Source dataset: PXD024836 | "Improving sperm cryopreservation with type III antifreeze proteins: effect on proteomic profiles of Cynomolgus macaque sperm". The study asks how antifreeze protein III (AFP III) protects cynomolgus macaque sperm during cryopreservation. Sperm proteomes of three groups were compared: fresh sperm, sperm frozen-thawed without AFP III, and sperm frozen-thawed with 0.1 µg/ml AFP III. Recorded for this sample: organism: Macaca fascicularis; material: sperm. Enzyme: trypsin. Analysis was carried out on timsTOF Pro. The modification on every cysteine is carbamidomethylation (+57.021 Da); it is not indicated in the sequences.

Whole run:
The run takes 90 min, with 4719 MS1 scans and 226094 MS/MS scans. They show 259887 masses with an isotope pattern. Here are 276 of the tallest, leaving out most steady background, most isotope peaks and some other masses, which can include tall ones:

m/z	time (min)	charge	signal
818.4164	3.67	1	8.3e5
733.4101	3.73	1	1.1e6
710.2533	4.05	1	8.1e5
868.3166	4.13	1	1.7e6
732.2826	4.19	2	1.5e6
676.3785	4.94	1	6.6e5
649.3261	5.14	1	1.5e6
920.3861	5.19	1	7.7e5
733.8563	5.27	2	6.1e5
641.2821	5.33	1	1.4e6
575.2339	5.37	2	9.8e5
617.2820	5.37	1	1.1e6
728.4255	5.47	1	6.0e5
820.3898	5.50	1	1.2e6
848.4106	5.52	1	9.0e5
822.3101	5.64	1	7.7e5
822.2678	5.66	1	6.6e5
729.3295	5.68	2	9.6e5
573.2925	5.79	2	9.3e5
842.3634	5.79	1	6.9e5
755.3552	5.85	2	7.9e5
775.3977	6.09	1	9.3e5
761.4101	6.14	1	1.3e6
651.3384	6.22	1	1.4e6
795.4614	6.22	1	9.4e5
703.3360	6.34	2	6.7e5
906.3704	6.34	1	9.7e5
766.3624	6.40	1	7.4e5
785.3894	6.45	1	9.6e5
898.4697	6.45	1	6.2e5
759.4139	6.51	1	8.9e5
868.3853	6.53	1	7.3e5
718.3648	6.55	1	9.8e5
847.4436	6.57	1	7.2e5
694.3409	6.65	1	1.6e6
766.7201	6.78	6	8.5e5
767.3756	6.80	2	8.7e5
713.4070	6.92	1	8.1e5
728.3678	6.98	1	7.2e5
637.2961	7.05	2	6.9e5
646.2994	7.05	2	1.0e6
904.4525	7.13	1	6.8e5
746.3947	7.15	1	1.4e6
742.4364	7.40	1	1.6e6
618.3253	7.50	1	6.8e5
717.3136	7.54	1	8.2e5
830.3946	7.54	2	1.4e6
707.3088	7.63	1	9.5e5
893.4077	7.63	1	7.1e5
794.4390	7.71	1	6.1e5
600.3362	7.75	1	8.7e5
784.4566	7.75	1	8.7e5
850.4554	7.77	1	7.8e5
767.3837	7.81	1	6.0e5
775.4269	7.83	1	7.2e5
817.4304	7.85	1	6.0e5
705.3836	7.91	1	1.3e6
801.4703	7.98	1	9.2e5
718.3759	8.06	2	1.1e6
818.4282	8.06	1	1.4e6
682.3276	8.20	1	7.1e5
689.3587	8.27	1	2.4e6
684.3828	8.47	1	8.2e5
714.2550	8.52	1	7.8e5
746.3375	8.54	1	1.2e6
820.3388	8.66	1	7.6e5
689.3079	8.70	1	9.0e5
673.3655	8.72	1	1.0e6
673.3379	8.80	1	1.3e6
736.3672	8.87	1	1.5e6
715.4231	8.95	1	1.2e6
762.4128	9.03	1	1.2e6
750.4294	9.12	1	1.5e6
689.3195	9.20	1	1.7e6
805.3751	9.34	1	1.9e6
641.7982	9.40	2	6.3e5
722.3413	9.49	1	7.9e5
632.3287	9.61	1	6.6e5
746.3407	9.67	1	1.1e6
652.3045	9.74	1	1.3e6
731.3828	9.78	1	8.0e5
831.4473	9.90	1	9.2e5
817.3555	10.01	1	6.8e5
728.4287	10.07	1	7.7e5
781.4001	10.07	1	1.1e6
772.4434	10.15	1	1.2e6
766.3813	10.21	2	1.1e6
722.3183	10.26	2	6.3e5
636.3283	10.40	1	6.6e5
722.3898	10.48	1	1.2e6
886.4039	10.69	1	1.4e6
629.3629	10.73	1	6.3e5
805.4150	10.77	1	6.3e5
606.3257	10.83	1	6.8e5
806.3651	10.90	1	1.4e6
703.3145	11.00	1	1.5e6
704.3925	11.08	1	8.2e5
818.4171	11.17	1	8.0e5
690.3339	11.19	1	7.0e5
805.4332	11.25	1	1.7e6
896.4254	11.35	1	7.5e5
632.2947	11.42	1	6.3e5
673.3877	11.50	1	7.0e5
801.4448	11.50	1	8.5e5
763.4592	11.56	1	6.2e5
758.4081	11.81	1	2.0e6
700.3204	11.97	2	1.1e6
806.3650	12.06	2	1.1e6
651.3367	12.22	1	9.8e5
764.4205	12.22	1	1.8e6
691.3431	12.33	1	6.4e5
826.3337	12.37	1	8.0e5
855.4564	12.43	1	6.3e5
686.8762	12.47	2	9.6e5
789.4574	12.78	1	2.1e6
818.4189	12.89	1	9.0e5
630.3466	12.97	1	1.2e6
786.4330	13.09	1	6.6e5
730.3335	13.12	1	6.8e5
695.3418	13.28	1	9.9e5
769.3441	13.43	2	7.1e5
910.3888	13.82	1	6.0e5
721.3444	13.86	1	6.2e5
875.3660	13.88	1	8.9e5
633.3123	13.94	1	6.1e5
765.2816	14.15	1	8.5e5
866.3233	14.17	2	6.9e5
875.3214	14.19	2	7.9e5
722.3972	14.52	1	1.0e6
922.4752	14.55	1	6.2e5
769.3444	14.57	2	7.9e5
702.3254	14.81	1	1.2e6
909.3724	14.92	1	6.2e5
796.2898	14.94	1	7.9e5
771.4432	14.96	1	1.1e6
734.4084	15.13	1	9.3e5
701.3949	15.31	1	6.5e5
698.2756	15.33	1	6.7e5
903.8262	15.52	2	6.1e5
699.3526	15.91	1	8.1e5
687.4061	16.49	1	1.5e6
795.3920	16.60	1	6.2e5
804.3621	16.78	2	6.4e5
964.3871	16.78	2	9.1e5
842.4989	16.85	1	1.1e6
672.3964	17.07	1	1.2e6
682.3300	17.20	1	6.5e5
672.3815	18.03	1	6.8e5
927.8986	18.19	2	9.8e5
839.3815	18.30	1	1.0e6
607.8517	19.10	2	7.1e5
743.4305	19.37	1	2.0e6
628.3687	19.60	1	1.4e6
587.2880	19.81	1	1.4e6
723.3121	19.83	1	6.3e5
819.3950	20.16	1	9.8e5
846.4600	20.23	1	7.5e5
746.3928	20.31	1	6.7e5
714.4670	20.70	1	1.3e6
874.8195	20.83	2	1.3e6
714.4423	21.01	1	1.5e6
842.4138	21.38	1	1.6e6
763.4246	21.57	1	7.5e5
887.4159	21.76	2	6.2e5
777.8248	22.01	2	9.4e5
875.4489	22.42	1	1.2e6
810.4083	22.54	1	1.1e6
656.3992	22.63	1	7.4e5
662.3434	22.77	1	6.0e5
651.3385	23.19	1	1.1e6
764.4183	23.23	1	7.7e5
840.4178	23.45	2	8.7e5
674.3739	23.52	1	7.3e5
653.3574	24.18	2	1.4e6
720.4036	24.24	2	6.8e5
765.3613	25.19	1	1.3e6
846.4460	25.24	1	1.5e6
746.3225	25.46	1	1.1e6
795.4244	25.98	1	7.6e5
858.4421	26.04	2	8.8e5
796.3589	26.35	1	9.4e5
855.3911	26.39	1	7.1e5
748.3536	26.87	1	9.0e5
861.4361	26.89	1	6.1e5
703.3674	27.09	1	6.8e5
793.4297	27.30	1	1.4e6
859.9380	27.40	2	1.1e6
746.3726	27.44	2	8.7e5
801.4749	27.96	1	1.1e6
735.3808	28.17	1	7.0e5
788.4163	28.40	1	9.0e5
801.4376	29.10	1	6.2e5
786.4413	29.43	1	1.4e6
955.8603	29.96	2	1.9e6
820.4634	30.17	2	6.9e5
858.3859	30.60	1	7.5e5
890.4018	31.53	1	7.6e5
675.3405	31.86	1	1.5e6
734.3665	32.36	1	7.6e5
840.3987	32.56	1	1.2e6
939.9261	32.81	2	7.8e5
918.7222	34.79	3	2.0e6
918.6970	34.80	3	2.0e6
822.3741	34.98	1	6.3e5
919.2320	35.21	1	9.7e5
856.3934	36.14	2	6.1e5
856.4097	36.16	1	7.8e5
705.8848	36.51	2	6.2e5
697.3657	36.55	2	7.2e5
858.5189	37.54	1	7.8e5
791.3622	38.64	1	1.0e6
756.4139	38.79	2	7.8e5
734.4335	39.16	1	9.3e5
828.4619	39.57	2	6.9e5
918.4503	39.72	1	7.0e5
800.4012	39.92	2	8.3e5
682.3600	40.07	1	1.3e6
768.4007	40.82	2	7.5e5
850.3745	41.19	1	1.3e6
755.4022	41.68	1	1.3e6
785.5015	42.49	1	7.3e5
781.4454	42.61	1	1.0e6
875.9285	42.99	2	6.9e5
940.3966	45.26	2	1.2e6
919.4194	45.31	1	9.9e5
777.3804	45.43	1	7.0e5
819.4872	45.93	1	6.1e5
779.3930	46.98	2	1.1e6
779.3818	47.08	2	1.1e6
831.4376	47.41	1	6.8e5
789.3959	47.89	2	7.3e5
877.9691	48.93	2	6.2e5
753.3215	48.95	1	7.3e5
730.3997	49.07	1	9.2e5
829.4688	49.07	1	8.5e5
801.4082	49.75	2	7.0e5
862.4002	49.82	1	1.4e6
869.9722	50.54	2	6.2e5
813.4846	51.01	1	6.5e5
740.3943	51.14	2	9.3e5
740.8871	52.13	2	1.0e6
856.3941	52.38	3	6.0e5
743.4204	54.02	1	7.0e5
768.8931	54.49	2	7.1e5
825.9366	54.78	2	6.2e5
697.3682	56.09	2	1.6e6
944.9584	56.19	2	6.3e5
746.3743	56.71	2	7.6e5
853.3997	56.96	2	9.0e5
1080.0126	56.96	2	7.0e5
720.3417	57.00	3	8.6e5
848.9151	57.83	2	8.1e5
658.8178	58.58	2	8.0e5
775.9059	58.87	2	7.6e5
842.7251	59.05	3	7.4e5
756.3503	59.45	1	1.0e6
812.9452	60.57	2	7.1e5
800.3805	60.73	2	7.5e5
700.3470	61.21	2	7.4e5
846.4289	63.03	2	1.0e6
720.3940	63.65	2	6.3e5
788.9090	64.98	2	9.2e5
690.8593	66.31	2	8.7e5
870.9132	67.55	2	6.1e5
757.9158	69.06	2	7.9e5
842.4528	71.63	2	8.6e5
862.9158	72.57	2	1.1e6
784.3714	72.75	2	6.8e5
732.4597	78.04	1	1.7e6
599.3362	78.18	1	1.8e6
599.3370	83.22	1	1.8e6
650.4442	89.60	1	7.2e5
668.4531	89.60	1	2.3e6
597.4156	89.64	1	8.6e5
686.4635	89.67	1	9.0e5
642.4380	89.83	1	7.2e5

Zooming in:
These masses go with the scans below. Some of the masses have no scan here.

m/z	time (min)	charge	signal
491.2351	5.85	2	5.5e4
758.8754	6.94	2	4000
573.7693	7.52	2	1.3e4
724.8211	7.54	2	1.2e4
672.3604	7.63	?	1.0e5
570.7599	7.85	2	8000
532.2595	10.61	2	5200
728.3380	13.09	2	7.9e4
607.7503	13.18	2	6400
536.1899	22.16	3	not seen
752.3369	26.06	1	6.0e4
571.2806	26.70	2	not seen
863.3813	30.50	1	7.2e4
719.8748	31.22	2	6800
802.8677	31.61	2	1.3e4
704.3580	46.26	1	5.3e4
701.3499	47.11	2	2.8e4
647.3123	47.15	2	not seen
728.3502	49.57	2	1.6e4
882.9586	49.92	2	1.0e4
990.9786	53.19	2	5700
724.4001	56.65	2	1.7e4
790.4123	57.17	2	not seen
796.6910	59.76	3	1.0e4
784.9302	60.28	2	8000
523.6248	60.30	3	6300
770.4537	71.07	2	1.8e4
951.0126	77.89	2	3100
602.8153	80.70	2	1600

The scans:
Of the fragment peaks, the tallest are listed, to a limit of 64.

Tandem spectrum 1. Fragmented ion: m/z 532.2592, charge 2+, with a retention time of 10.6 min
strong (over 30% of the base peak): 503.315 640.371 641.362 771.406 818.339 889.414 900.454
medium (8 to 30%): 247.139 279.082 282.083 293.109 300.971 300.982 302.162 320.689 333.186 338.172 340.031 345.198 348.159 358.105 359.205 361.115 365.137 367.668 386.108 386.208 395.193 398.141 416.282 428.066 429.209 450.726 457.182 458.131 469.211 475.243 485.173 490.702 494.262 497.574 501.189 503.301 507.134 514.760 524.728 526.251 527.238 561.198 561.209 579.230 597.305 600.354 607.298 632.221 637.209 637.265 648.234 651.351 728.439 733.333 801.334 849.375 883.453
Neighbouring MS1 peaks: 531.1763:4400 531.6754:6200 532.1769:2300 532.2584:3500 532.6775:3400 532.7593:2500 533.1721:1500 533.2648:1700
Candidate sequences:
1) YEMHSLGVK, 99%
Explained peaks:
416.282 → y_4
503.315 → y_5
640.371 → y_6
320.689 → y_6^2
771.406 → y_7
386.208 → y_7^2
900.454 → y_8
450.726 → y_8^2
293.109 → b_2
561.209 → b_4
648.234 → b_5
818.339 → b_7
398.141 → internal-EMH
485.173 → internal-EMHS

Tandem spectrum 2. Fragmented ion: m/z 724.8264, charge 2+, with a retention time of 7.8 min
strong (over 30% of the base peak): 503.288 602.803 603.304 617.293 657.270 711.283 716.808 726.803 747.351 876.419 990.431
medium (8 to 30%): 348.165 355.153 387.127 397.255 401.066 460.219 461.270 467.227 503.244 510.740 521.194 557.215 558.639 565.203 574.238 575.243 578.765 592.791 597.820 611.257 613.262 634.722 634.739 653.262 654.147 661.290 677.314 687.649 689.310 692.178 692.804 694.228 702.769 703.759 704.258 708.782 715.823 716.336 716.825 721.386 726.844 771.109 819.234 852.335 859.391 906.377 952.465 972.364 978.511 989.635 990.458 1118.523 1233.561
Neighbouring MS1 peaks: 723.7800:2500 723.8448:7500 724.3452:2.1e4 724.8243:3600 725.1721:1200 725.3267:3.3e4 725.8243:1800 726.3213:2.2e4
Candidate sequences:
1) SQDKDQEDLQSR, 85%
Explained peaks:
503.288 → y_4
747.351 → y_6
990.458 → y_8
1118.523 → y_9
1233.561 → y_10
617.293 → y_10^2
574.238 → b_5
557.215 → b_5-NH3
715.823 → precursor-H2O^2

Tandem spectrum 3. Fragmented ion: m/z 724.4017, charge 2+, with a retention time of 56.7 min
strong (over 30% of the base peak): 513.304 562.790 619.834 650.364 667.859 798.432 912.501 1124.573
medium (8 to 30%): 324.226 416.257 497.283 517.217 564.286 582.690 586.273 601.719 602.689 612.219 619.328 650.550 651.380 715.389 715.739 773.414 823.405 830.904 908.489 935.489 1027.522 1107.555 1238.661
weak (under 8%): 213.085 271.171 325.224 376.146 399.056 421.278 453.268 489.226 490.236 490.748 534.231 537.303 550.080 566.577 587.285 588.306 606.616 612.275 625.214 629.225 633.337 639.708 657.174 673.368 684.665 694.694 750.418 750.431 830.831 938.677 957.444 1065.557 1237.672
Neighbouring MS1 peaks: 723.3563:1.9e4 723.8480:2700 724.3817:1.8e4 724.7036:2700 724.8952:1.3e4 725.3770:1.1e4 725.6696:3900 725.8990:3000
Candidate sequences:
1) LPLPDYVHPQLR, 99%
Explained peaks:
416.257 → y_3
513.304 → y_4
650.364 → y_5
912.501 → y_7
1027.522 → y_8
1124.573 → y_9
562.790 → y_9^2
1237.672 → y_10
619.328 → y_10^2
667.859 → y_11^2
324.226 → b_3
421.278 → b_4
798.432 → b_7
935.489 → b_8
271.171 → y_2-NH3
633.337 → y_5-NH3
1107.555 → y_9-NH3
715.389 → precursor-H2O^2
213.085 → internal-PD
376.146 → internal-PDY
489.226 → internal-LPDY
612.275 → internal-PDYVH

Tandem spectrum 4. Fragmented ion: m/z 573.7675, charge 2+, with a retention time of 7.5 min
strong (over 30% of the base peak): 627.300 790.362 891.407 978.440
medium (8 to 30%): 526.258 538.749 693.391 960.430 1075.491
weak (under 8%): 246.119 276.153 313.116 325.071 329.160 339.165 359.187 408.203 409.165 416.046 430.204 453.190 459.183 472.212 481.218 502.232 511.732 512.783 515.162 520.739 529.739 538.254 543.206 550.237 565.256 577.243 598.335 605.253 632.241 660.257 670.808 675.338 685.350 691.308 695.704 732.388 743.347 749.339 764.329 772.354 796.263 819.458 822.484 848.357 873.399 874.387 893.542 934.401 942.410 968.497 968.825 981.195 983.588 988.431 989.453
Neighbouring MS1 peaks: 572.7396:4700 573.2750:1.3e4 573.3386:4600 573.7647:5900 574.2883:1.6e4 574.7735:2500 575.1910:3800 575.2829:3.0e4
Candidate sequences:
1) APSTYTYTSR, 99%
Explained peaks:
526.258 → y_4
627.300 → y_5
790.362 → y_6
891.407 → y_7
978.440 → y_8
1075.491 → y_9
538.254 → y_9^2
772.354 → y_6-H2O
873.399 → y_7-H2O
874.387 → y_7-NH3
960.430 → y_8-H2O
529.739 → y_9-NH3^2
339.165 → b_4-H2O
565.256 → precursor-NH3^2
453.190 → internal-STYT

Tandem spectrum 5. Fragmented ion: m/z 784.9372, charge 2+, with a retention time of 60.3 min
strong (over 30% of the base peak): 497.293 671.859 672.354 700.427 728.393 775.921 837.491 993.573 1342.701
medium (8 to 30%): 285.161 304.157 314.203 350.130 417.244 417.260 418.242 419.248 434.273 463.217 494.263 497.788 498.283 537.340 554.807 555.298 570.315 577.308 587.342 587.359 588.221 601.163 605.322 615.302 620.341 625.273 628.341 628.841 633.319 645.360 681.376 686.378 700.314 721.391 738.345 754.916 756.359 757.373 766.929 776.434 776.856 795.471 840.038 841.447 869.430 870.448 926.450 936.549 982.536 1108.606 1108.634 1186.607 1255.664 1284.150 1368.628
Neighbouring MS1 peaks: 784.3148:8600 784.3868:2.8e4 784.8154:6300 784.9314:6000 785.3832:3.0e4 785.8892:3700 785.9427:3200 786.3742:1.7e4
Candidate sequences:
1) LLSFDGVHLGIIER, 99%
Explained peaks:
304.157 → y_2
417.244 → y_3
587.359 → y_5
700.427 → y_6
837.491 → y_7
419.248 → y_7^2
936.549 → y_8
993.573 → y_9
497.293 → y_9^2
1108.606 → y_10
554.807 → y_10^2
1255.664 → y_11
628.341 → y_11^2
1342.701 → y_12
671.859 → y_12^2
728.393 → y_13^2
314.203 → b_3
633.319 → b_6
869.430 → b_8
982.536 → b_9
570.315 → y_5-NH3
615.302 → b_6-H2O
605.322 → a_6
841.447 → a_8
775.921 → precursor-H2O^2
776.434 → precursor-NH3^2
350.130 → internal-SFD
463.217 → internal-LSFD
628.841 → y_11^2 M+1

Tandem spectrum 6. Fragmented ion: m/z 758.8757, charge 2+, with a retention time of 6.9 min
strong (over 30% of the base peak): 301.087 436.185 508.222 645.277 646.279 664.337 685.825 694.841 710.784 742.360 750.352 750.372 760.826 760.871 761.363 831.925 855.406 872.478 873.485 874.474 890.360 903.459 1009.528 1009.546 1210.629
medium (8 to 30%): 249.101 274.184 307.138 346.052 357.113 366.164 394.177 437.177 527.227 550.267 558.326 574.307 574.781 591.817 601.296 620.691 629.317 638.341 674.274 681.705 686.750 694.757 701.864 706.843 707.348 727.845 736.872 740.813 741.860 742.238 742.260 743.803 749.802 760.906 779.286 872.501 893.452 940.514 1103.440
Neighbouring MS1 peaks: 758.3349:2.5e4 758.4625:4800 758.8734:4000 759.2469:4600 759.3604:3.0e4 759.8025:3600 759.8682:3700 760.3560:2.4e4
Candidate sequences:
1) NQQHHPLLLECK, 99%
Explained peaks:
307.138 → y_2
436.185 → y_3
872.501 → y_7
1009.546 → y_8
701.864 → y_11^2
508.222 → b_4
645.277 → b_5
855.406 → b_7
1210.629 → b_10
685.825 → b_11^2
629.317 → y_10-NH3^2
750.372 → precursor-NH3^2

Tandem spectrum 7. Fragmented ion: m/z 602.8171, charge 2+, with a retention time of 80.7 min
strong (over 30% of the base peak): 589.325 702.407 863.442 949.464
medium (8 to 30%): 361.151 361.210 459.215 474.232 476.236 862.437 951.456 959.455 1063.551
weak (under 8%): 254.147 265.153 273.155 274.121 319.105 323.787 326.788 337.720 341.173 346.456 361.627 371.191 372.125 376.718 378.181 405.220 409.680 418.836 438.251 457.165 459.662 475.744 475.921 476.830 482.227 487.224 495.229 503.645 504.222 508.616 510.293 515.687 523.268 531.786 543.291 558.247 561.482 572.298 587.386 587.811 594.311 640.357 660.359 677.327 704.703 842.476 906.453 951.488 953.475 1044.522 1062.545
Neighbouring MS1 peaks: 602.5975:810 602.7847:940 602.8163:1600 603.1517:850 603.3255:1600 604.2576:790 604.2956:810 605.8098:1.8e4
Candidate sequences:
1) AALSCLLDSVR, 99%
Explained peaks:
361.210 → y_3
476.236 → y_4
589.325 → y_5
702.407 → y_6
862.437 → y_7
949.464 → y_8
1062.545 → y_9
531.786 → y_9^2
459.215 → y_4-NH3
572.298 → y_5-NH3
523.268 → y_9-NH3^2
594.311 → precursor-NH3^2
274.121 → internal-CL
361.151 → internal-LSC
474.232 → internal-LSCL

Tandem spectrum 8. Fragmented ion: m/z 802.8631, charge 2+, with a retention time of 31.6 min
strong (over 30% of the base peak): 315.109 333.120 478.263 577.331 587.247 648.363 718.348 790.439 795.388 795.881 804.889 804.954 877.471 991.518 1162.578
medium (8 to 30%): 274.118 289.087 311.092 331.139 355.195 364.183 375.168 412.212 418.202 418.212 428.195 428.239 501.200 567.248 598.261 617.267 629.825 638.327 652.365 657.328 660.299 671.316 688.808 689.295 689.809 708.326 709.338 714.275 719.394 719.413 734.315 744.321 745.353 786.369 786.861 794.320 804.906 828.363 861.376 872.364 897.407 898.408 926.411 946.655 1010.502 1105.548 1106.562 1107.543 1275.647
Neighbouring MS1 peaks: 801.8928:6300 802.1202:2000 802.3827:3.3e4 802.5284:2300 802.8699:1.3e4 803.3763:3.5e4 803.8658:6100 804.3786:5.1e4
Candidate sequences:
1) DLGGDHLAFSCDVAK, 65%
Explained peaks:
897.407 → y_8
1010.502 → y_9
660.299 → y_12^2
688.808 → y_13^2
745.353 → y_14^2
708.326 → b_7
587.247 → b_11^2

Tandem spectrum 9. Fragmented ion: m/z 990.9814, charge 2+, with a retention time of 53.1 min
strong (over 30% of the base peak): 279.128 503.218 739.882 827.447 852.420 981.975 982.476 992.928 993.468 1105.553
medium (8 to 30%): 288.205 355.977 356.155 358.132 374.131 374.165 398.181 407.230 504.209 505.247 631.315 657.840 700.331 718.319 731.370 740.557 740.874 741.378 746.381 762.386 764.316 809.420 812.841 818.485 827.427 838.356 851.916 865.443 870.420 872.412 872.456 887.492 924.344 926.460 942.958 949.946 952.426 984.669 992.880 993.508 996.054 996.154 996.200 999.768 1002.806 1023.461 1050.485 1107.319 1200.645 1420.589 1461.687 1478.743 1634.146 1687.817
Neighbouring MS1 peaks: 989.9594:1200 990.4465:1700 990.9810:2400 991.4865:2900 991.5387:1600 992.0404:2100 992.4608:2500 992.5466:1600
Candidate sequences:
1) ELMEPYIPHYTSLKPY, 30%
Explained peaks:
279.128 → y_2
407.230 → y_3
1105.553 → y_9
1478.743 → y_12
739.882 → y_12^2
926.460 → y_15^2
374.165 → b_3
503.218 → b_4
1461.687 → b_12
851.916 → b_14^2
1200.645 → y_10-H2O
731.370 → y_12-NH3^2
356.155 → b_3-H2O
981.975 → precursor-H2O^2
982.476 → precursor-NH3^2
398.181 → internal-PHY

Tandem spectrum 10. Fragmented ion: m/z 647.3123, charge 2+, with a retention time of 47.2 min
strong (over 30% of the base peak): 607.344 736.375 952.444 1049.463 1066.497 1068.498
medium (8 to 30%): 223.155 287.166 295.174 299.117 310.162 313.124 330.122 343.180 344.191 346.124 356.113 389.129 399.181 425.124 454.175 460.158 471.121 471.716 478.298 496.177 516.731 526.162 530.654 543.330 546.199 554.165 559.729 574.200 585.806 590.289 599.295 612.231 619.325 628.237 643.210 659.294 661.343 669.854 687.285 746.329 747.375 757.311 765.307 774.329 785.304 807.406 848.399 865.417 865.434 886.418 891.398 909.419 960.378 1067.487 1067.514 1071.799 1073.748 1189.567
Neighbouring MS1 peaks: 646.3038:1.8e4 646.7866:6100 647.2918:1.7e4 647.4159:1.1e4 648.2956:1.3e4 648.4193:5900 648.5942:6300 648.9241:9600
Candidate sequences:
1) NLNSEEEALFK, 99%
Explained peaks:
478.298 → y_4
607.344 → y_5
736.375 → y_6
865.434 → y_7
952.444 → y_8
1066.497 → y_9
590.289 → y_10^2
687.285 → b_6
295.174 → y_5-H2O^2
848.399 → y_7-NH3
1049.463 → y_9-NH3
659.294 → a_6

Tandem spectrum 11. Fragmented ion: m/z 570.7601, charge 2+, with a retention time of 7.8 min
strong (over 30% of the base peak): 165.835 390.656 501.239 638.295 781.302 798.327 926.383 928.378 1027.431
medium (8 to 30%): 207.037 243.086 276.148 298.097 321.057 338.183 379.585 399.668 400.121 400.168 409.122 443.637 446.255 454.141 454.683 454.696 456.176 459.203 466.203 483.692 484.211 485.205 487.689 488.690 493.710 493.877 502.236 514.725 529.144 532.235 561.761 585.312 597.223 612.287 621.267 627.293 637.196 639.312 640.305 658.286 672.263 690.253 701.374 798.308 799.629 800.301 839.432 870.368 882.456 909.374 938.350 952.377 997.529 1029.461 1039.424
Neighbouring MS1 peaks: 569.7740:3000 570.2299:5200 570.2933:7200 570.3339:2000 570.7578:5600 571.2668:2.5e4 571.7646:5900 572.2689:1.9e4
Candidate sequences:
1) LTQCHYYR, 99%
Explained peaks:
338.183 → y_2
501.239 → y_3
638.295 → y_4
798.327 → y_5
399.668 → y_5^2
926.383 → y_6
1027.431 → y_7
484.211 → y_3-NH3
621.267 → y_4-NH3
781.302 → y_5-NH3
561.761 → precursor-H2O^2

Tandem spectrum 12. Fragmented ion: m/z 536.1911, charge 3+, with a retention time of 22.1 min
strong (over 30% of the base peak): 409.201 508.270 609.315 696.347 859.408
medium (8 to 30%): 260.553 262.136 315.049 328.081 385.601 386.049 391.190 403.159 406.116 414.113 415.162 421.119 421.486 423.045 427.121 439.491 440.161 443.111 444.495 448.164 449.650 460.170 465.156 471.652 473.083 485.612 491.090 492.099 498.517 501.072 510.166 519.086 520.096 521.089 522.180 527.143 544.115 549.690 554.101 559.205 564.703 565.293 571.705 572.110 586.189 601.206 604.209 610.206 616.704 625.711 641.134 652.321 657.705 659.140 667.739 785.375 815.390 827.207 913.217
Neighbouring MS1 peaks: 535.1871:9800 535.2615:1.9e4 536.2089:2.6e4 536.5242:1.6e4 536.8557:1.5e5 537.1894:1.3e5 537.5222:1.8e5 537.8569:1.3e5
Candidate sequences: no peptide assigned

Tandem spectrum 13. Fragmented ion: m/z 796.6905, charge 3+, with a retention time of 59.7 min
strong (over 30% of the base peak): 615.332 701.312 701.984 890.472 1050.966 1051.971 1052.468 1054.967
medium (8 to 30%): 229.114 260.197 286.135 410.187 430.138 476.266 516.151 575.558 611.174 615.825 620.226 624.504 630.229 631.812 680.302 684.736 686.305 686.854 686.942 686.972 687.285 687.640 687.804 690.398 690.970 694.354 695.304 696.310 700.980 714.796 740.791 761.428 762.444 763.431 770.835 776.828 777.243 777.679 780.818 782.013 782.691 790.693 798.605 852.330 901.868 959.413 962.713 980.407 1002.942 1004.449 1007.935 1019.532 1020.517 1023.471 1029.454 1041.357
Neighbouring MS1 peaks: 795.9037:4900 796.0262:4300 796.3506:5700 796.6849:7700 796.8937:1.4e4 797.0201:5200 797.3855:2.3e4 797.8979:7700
Candidate sequences: unassigned

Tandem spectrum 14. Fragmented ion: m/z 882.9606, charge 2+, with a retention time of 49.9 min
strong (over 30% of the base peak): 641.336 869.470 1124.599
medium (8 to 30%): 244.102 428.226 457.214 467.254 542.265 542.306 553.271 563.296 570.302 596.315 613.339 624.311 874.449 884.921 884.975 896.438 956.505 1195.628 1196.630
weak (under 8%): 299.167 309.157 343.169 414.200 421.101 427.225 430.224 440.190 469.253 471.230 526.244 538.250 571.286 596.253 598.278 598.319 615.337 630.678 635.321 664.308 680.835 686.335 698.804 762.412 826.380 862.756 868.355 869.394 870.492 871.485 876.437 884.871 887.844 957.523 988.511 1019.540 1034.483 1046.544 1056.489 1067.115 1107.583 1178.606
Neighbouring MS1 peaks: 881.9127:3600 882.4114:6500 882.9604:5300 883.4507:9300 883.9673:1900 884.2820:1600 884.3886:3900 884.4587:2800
Candidate sequences:
1) GWVNLAPASPGQLTTPR, 90%
Explained peaks:
869.470 → y_8
956.505 → y_9
1124.599 → y_11
1195.628 → y_12
598.319 → y_12^2
244.102 → b_2
343.169 → b_3
457.214 → b_4
570.302 → b_5
641.336 → b_6
896.438 → b_9
1178.606 → b_12
1107.583 → y_11-NH3
440.190 → b_4-NH3
553.271 → b_5-NH3
624.311 → b_6-NH3
542.306 → a_5
613.339 → a_6
874.449 → precursor-NH3^2
299.167 → internal-NLA

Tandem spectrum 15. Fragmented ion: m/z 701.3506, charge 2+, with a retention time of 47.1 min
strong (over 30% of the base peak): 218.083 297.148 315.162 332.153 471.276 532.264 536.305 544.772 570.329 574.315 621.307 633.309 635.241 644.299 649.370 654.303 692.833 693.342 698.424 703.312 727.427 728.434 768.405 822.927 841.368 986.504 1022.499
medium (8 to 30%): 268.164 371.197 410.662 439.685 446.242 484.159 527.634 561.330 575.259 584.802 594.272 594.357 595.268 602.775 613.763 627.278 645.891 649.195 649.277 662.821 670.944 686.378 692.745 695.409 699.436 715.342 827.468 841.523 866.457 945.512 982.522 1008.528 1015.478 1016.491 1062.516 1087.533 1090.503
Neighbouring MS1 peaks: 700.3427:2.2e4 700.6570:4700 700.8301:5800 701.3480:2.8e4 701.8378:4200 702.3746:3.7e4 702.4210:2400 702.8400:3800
Candidate sequences: no reliable match

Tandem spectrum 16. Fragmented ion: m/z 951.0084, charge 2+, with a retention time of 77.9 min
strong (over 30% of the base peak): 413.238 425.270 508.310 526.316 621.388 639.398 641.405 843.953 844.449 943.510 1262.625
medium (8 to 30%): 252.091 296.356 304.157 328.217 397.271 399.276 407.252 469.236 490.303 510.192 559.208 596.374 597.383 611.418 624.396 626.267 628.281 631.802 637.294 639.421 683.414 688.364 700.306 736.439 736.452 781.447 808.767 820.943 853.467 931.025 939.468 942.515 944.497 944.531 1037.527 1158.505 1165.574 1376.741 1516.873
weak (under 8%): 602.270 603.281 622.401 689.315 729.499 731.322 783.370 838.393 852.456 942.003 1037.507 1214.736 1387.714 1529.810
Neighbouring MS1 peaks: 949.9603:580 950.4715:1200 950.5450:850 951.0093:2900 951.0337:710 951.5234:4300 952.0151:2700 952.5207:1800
Candidate sequences:
1) TLPTLLPQVSTIFADER, 99%
Explained peaks:
304.157 → y_2
637.294 → y_5
1037.527 → y_9
1165.574 → y_10
1262.625 → y_11
688.364 → y_12^2
843.953 → y_15^2
413.238 → b_4
526.316 → b_5
639.398 → b_6
736.452 → b_7
508.310 → b_5-H2O
621.388 → b_6-H2O
942.003 → precursor-H2O^2
942.515 → precursor-NH3^2
425.270 → internal-LPTL
844.449 → y_15^2 M+1

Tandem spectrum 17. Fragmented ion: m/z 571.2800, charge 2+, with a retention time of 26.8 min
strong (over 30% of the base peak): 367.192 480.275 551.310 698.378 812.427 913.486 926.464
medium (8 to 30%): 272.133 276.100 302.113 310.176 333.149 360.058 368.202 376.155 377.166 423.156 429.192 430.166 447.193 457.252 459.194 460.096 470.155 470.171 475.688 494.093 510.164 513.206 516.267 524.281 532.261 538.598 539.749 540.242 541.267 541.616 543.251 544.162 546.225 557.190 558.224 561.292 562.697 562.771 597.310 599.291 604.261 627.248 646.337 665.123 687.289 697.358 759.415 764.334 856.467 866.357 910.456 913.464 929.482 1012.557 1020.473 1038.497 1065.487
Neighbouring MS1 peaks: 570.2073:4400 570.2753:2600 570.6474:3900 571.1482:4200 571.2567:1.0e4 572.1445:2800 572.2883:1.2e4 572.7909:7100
Candidate sequences:
1) SQNNFALGYK, 99%
Explained peaks:
310.176 → y_2
367.192 → y_3
480.275 → y_4
551.310 → y_5
698.378 → y_6
812.427 → y_7
926.464 → y_8
562.771 → precursor-NH3^2
333.149 → internal-NFA
376.155 → internal-NNF
447.193 → internal-NNFA

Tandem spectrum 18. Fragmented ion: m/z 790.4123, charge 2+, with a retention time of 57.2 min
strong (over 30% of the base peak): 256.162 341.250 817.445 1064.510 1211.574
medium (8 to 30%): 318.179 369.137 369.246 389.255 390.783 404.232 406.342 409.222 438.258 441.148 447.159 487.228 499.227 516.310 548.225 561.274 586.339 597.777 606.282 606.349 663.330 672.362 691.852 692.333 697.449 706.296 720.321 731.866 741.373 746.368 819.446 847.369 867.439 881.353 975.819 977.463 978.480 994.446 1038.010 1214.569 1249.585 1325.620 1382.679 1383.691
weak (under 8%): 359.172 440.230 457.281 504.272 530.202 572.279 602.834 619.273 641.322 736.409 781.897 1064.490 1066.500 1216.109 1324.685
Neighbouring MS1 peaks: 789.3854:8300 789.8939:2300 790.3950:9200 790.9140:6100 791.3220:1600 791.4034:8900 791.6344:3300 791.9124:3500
Candidate sequences:
1) VVGLFSCPNFQIAK, 90%
Explained peaks:
606.349 → y_5
817.445 → y_7
409.222 → y_7^2
977.463 → y_8
1064.510 → y_9
1211.574 → y_10
606.282 → y_10^2
256.162 → b_3
369.246 → b_4
516.310 → b_5
1249.585 → b_11
597.777 → y_10-NH3^2
731.866 → y_13-H2O^2
341.250 → a_4
781.897 → precursor-NH3^2
318.179 → internal-GLF

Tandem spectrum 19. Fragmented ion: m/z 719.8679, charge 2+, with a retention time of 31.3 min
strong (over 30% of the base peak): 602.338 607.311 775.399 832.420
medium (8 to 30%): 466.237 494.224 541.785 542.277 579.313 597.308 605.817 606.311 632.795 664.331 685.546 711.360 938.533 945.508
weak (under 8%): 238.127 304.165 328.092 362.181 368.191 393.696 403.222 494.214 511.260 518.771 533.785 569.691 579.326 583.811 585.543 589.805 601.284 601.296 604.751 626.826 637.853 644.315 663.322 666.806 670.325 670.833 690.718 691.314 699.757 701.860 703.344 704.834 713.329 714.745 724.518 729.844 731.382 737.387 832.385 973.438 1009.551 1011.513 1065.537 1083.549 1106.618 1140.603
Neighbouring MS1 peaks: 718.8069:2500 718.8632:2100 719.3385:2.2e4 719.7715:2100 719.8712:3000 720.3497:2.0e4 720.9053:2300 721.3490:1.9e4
Candidate sequences:
1) VEQHLGPQFVER, 99%
Explained peaks:
304.165 → y_2
403.222 → y_3
775.399 → y_6
832.420 → y_7
945.508 → y_8
541.785 → y_9^2
605.817 → y_10^2
670.325 → y_11^2
494.224 → b_4
607.311 → b_5
664.331 → b_6
518.771 → b_9^2
1065.537 → y_9-NH3
597.308 → y_10-NH3^2
466.237 → a_4
711.360 → precursor-NH3^2

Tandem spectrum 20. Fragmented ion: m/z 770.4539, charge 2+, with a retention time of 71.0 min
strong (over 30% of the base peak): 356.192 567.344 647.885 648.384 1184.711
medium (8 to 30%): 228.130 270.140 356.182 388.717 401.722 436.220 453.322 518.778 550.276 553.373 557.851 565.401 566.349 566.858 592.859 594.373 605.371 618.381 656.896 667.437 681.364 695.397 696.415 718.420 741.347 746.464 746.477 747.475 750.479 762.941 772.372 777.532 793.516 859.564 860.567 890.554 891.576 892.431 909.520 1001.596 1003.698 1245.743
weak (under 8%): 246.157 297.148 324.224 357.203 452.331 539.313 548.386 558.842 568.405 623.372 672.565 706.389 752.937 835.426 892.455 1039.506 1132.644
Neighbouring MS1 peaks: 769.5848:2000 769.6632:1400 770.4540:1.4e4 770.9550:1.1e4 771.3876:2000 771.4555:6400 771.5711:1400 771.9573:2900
Candidate sequences:
1) NIQPEVLKPLLLY, 99%
Explained peaks:
618.381 → y_5
746.477 → y_6
859.564 → y_7
1184.711 → y_10
592.859 → y_10^2
656.896 → y_11^2
228.130 → b_2
356.192 → b_3
681.364 → b_6
1132.644 → b_10
1245.743 → b_11
623.372 → b_11^2
647.885 → y_11-H2O^2
648.384 → y_11-NH3^2
436.220 → b_4-NH3
1001.596 → b_9-H2O
324.224 → internal-PLL
567.344 → internal-PEVLK

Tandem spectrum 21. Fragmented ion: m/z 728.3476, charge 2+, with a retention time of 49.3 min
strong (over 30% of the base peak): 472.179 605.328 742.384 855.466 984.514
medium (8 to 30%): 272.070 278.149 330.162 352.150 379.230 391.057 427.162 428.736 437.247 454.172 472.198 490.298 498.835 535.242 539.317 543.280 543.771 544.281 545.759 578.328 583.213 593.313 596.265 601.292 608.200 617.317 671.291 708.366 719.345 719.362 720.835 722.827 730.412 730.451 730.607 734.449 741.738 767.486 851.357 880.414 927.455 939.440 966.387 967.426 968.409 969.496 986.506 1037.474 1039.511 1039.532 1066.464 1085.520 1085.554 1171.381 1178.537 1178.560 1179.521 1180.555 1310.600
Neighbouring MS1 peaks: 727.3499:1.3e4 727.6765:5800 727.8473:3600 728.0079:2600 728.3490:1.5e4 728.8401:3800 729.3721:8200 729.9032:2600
Candidate sequences:
1) CQ[Ammonia-loss]VTELHDVLMK, 75%
Explained peaks:
278.149 → y_2
490.298 → y_4
605.328 → y_5
742.384 → y_6
855.466 → y_7
984.514 → y_8
1085.554 → y_9
543.280 → y_9^2
272.070 → b_2
472.179 → b_4
851.357 → b_7
966.387 → b_8
1178.560 → b_10
454.172 → b_4-H2O
583.213 → b_5-H2O
719.345 → precursor-H2O^2
330.162 → internal-VTE

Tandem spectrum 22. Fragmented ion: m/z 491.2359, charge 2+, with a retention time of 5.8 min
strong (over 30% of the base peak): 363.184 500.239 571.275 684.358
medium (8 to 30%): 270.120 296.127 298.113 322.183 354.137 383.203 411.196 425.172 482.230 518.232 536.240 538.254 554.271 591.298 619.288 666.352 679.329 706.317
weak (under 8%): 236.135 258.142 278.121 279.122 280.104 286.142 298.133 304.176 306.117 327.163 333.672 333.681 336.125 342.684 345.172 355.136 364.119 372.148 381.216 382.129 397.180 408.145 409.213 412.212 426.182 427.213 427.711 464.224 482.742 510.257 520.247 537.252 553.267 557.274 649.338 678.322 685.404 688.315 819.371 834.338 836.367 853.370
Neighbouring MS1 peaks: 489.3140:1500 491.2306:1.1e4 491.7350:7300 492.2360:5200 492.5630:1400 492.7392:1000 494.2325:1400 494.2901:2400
Candidate sequences:
1) [Glu->pyro-Glu]-EWIAHSEK, 70%
Explained peaks:
363.184 → y_3
500.239 → y_4
571.275 → y_5
286.142 → y_5^2
684.358 → y_6
342.684 → y_6^2
298.113 → b_2
411.196 → b_3
482.230 → b_4
619.288 → b_5
706.317 → b_6
258.142 → y_2-H2O
345.172 → y_3-H2O
553.267 → y_5-H2O
666.352 → y_6-H2O
333.681 → y_6-H2O^2
427.213 → y_7-NH3^2
280.104 → b_2-H2O
464.224 → b_4-H2O
688.315 → b_6-H2O
270.120 → a_2
383.203 → a_3
591.298 → a_5
678.322 → a_6
322.183 → internal-IAH
336.125 → internal-HSE-H2O
354.137 → internal-HSE
409.213 → internal-IAHS
425.172 → internal-AHSE

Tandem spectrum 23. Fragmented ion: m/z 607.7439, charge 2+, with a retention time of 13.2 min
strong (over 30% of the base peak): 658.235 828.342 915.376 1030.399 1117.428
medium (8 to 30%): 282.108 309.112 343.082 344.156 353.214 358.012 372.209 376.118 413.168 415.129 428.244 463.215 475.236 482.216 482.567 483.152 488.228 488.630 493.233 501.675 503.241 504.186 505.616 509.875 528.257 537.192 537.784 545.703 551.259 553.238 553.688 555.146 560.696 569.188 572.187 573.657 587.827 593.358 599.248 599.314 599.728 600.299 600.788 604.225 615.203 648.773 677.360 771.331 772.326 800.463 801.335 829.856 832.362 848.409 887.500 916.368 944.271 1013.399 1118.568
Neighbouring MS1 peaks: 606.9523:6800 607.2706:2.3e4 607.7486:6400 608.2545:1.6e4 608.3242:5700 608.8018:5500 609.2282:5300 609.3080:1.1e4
Candidate sequences:
1) PSDSGLYCCR, 99%
Explained peaks:
658.235 → y_4
771.331 → y_5
828.342 → y_6
915.376 → y_7
1030.399 → y_8
1117.428 → y_9
282.108 → b_3-H2O

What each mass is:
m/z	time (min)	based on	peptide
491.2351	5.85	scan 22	[Glu->pyro-Glu]-EWIAHSEK (uncertain)
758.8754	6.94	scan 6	NQQHHPLLLECK
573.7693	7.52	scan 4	APSTYTYTSR
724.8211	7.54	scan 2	SQDKDQEDLQSR
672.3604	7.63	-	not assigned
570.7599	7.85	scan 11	LTQCHYYR
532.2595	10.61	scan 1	YEMHSLGVK
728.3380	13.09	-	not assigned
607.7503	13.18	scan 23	PSDSGLYCCR
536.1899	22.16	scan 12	not assigned
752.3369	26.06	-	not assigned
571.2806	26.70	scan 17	SQNNFALGYK
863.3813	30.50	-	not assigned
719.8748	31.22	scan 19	VEQHLGPQFVER
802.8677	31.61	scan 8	DLGGDHLAFSCDVAK (uncertain)
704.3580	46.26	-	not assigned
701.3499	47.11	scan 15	not assigned
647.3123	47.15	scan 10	NLNSEEEALFK
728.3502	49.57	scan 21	CQ[Ammonia-loss]VTELHDVLMK (uncertain)
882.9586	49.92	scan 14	GWVNLAPASPGQLTTPR
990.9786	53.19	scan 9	ELMEPYIPHYTSLKPY (only a guess)
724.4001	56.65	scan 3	LPLPDYVHPQLR
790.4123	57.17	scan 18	VVGLFSCPNFQIAK
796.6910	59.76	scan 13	not assigned
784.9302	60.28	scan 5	LLSFDGVHLGIIER
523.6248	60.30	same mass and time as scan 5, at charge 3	LLSFDGVHLGIIER
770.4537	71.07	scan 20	NIQPEVLKPLLLY
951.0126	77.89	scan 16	TLPTLLPQVSTIFADER
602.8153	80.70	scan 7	AALSCLLDSVR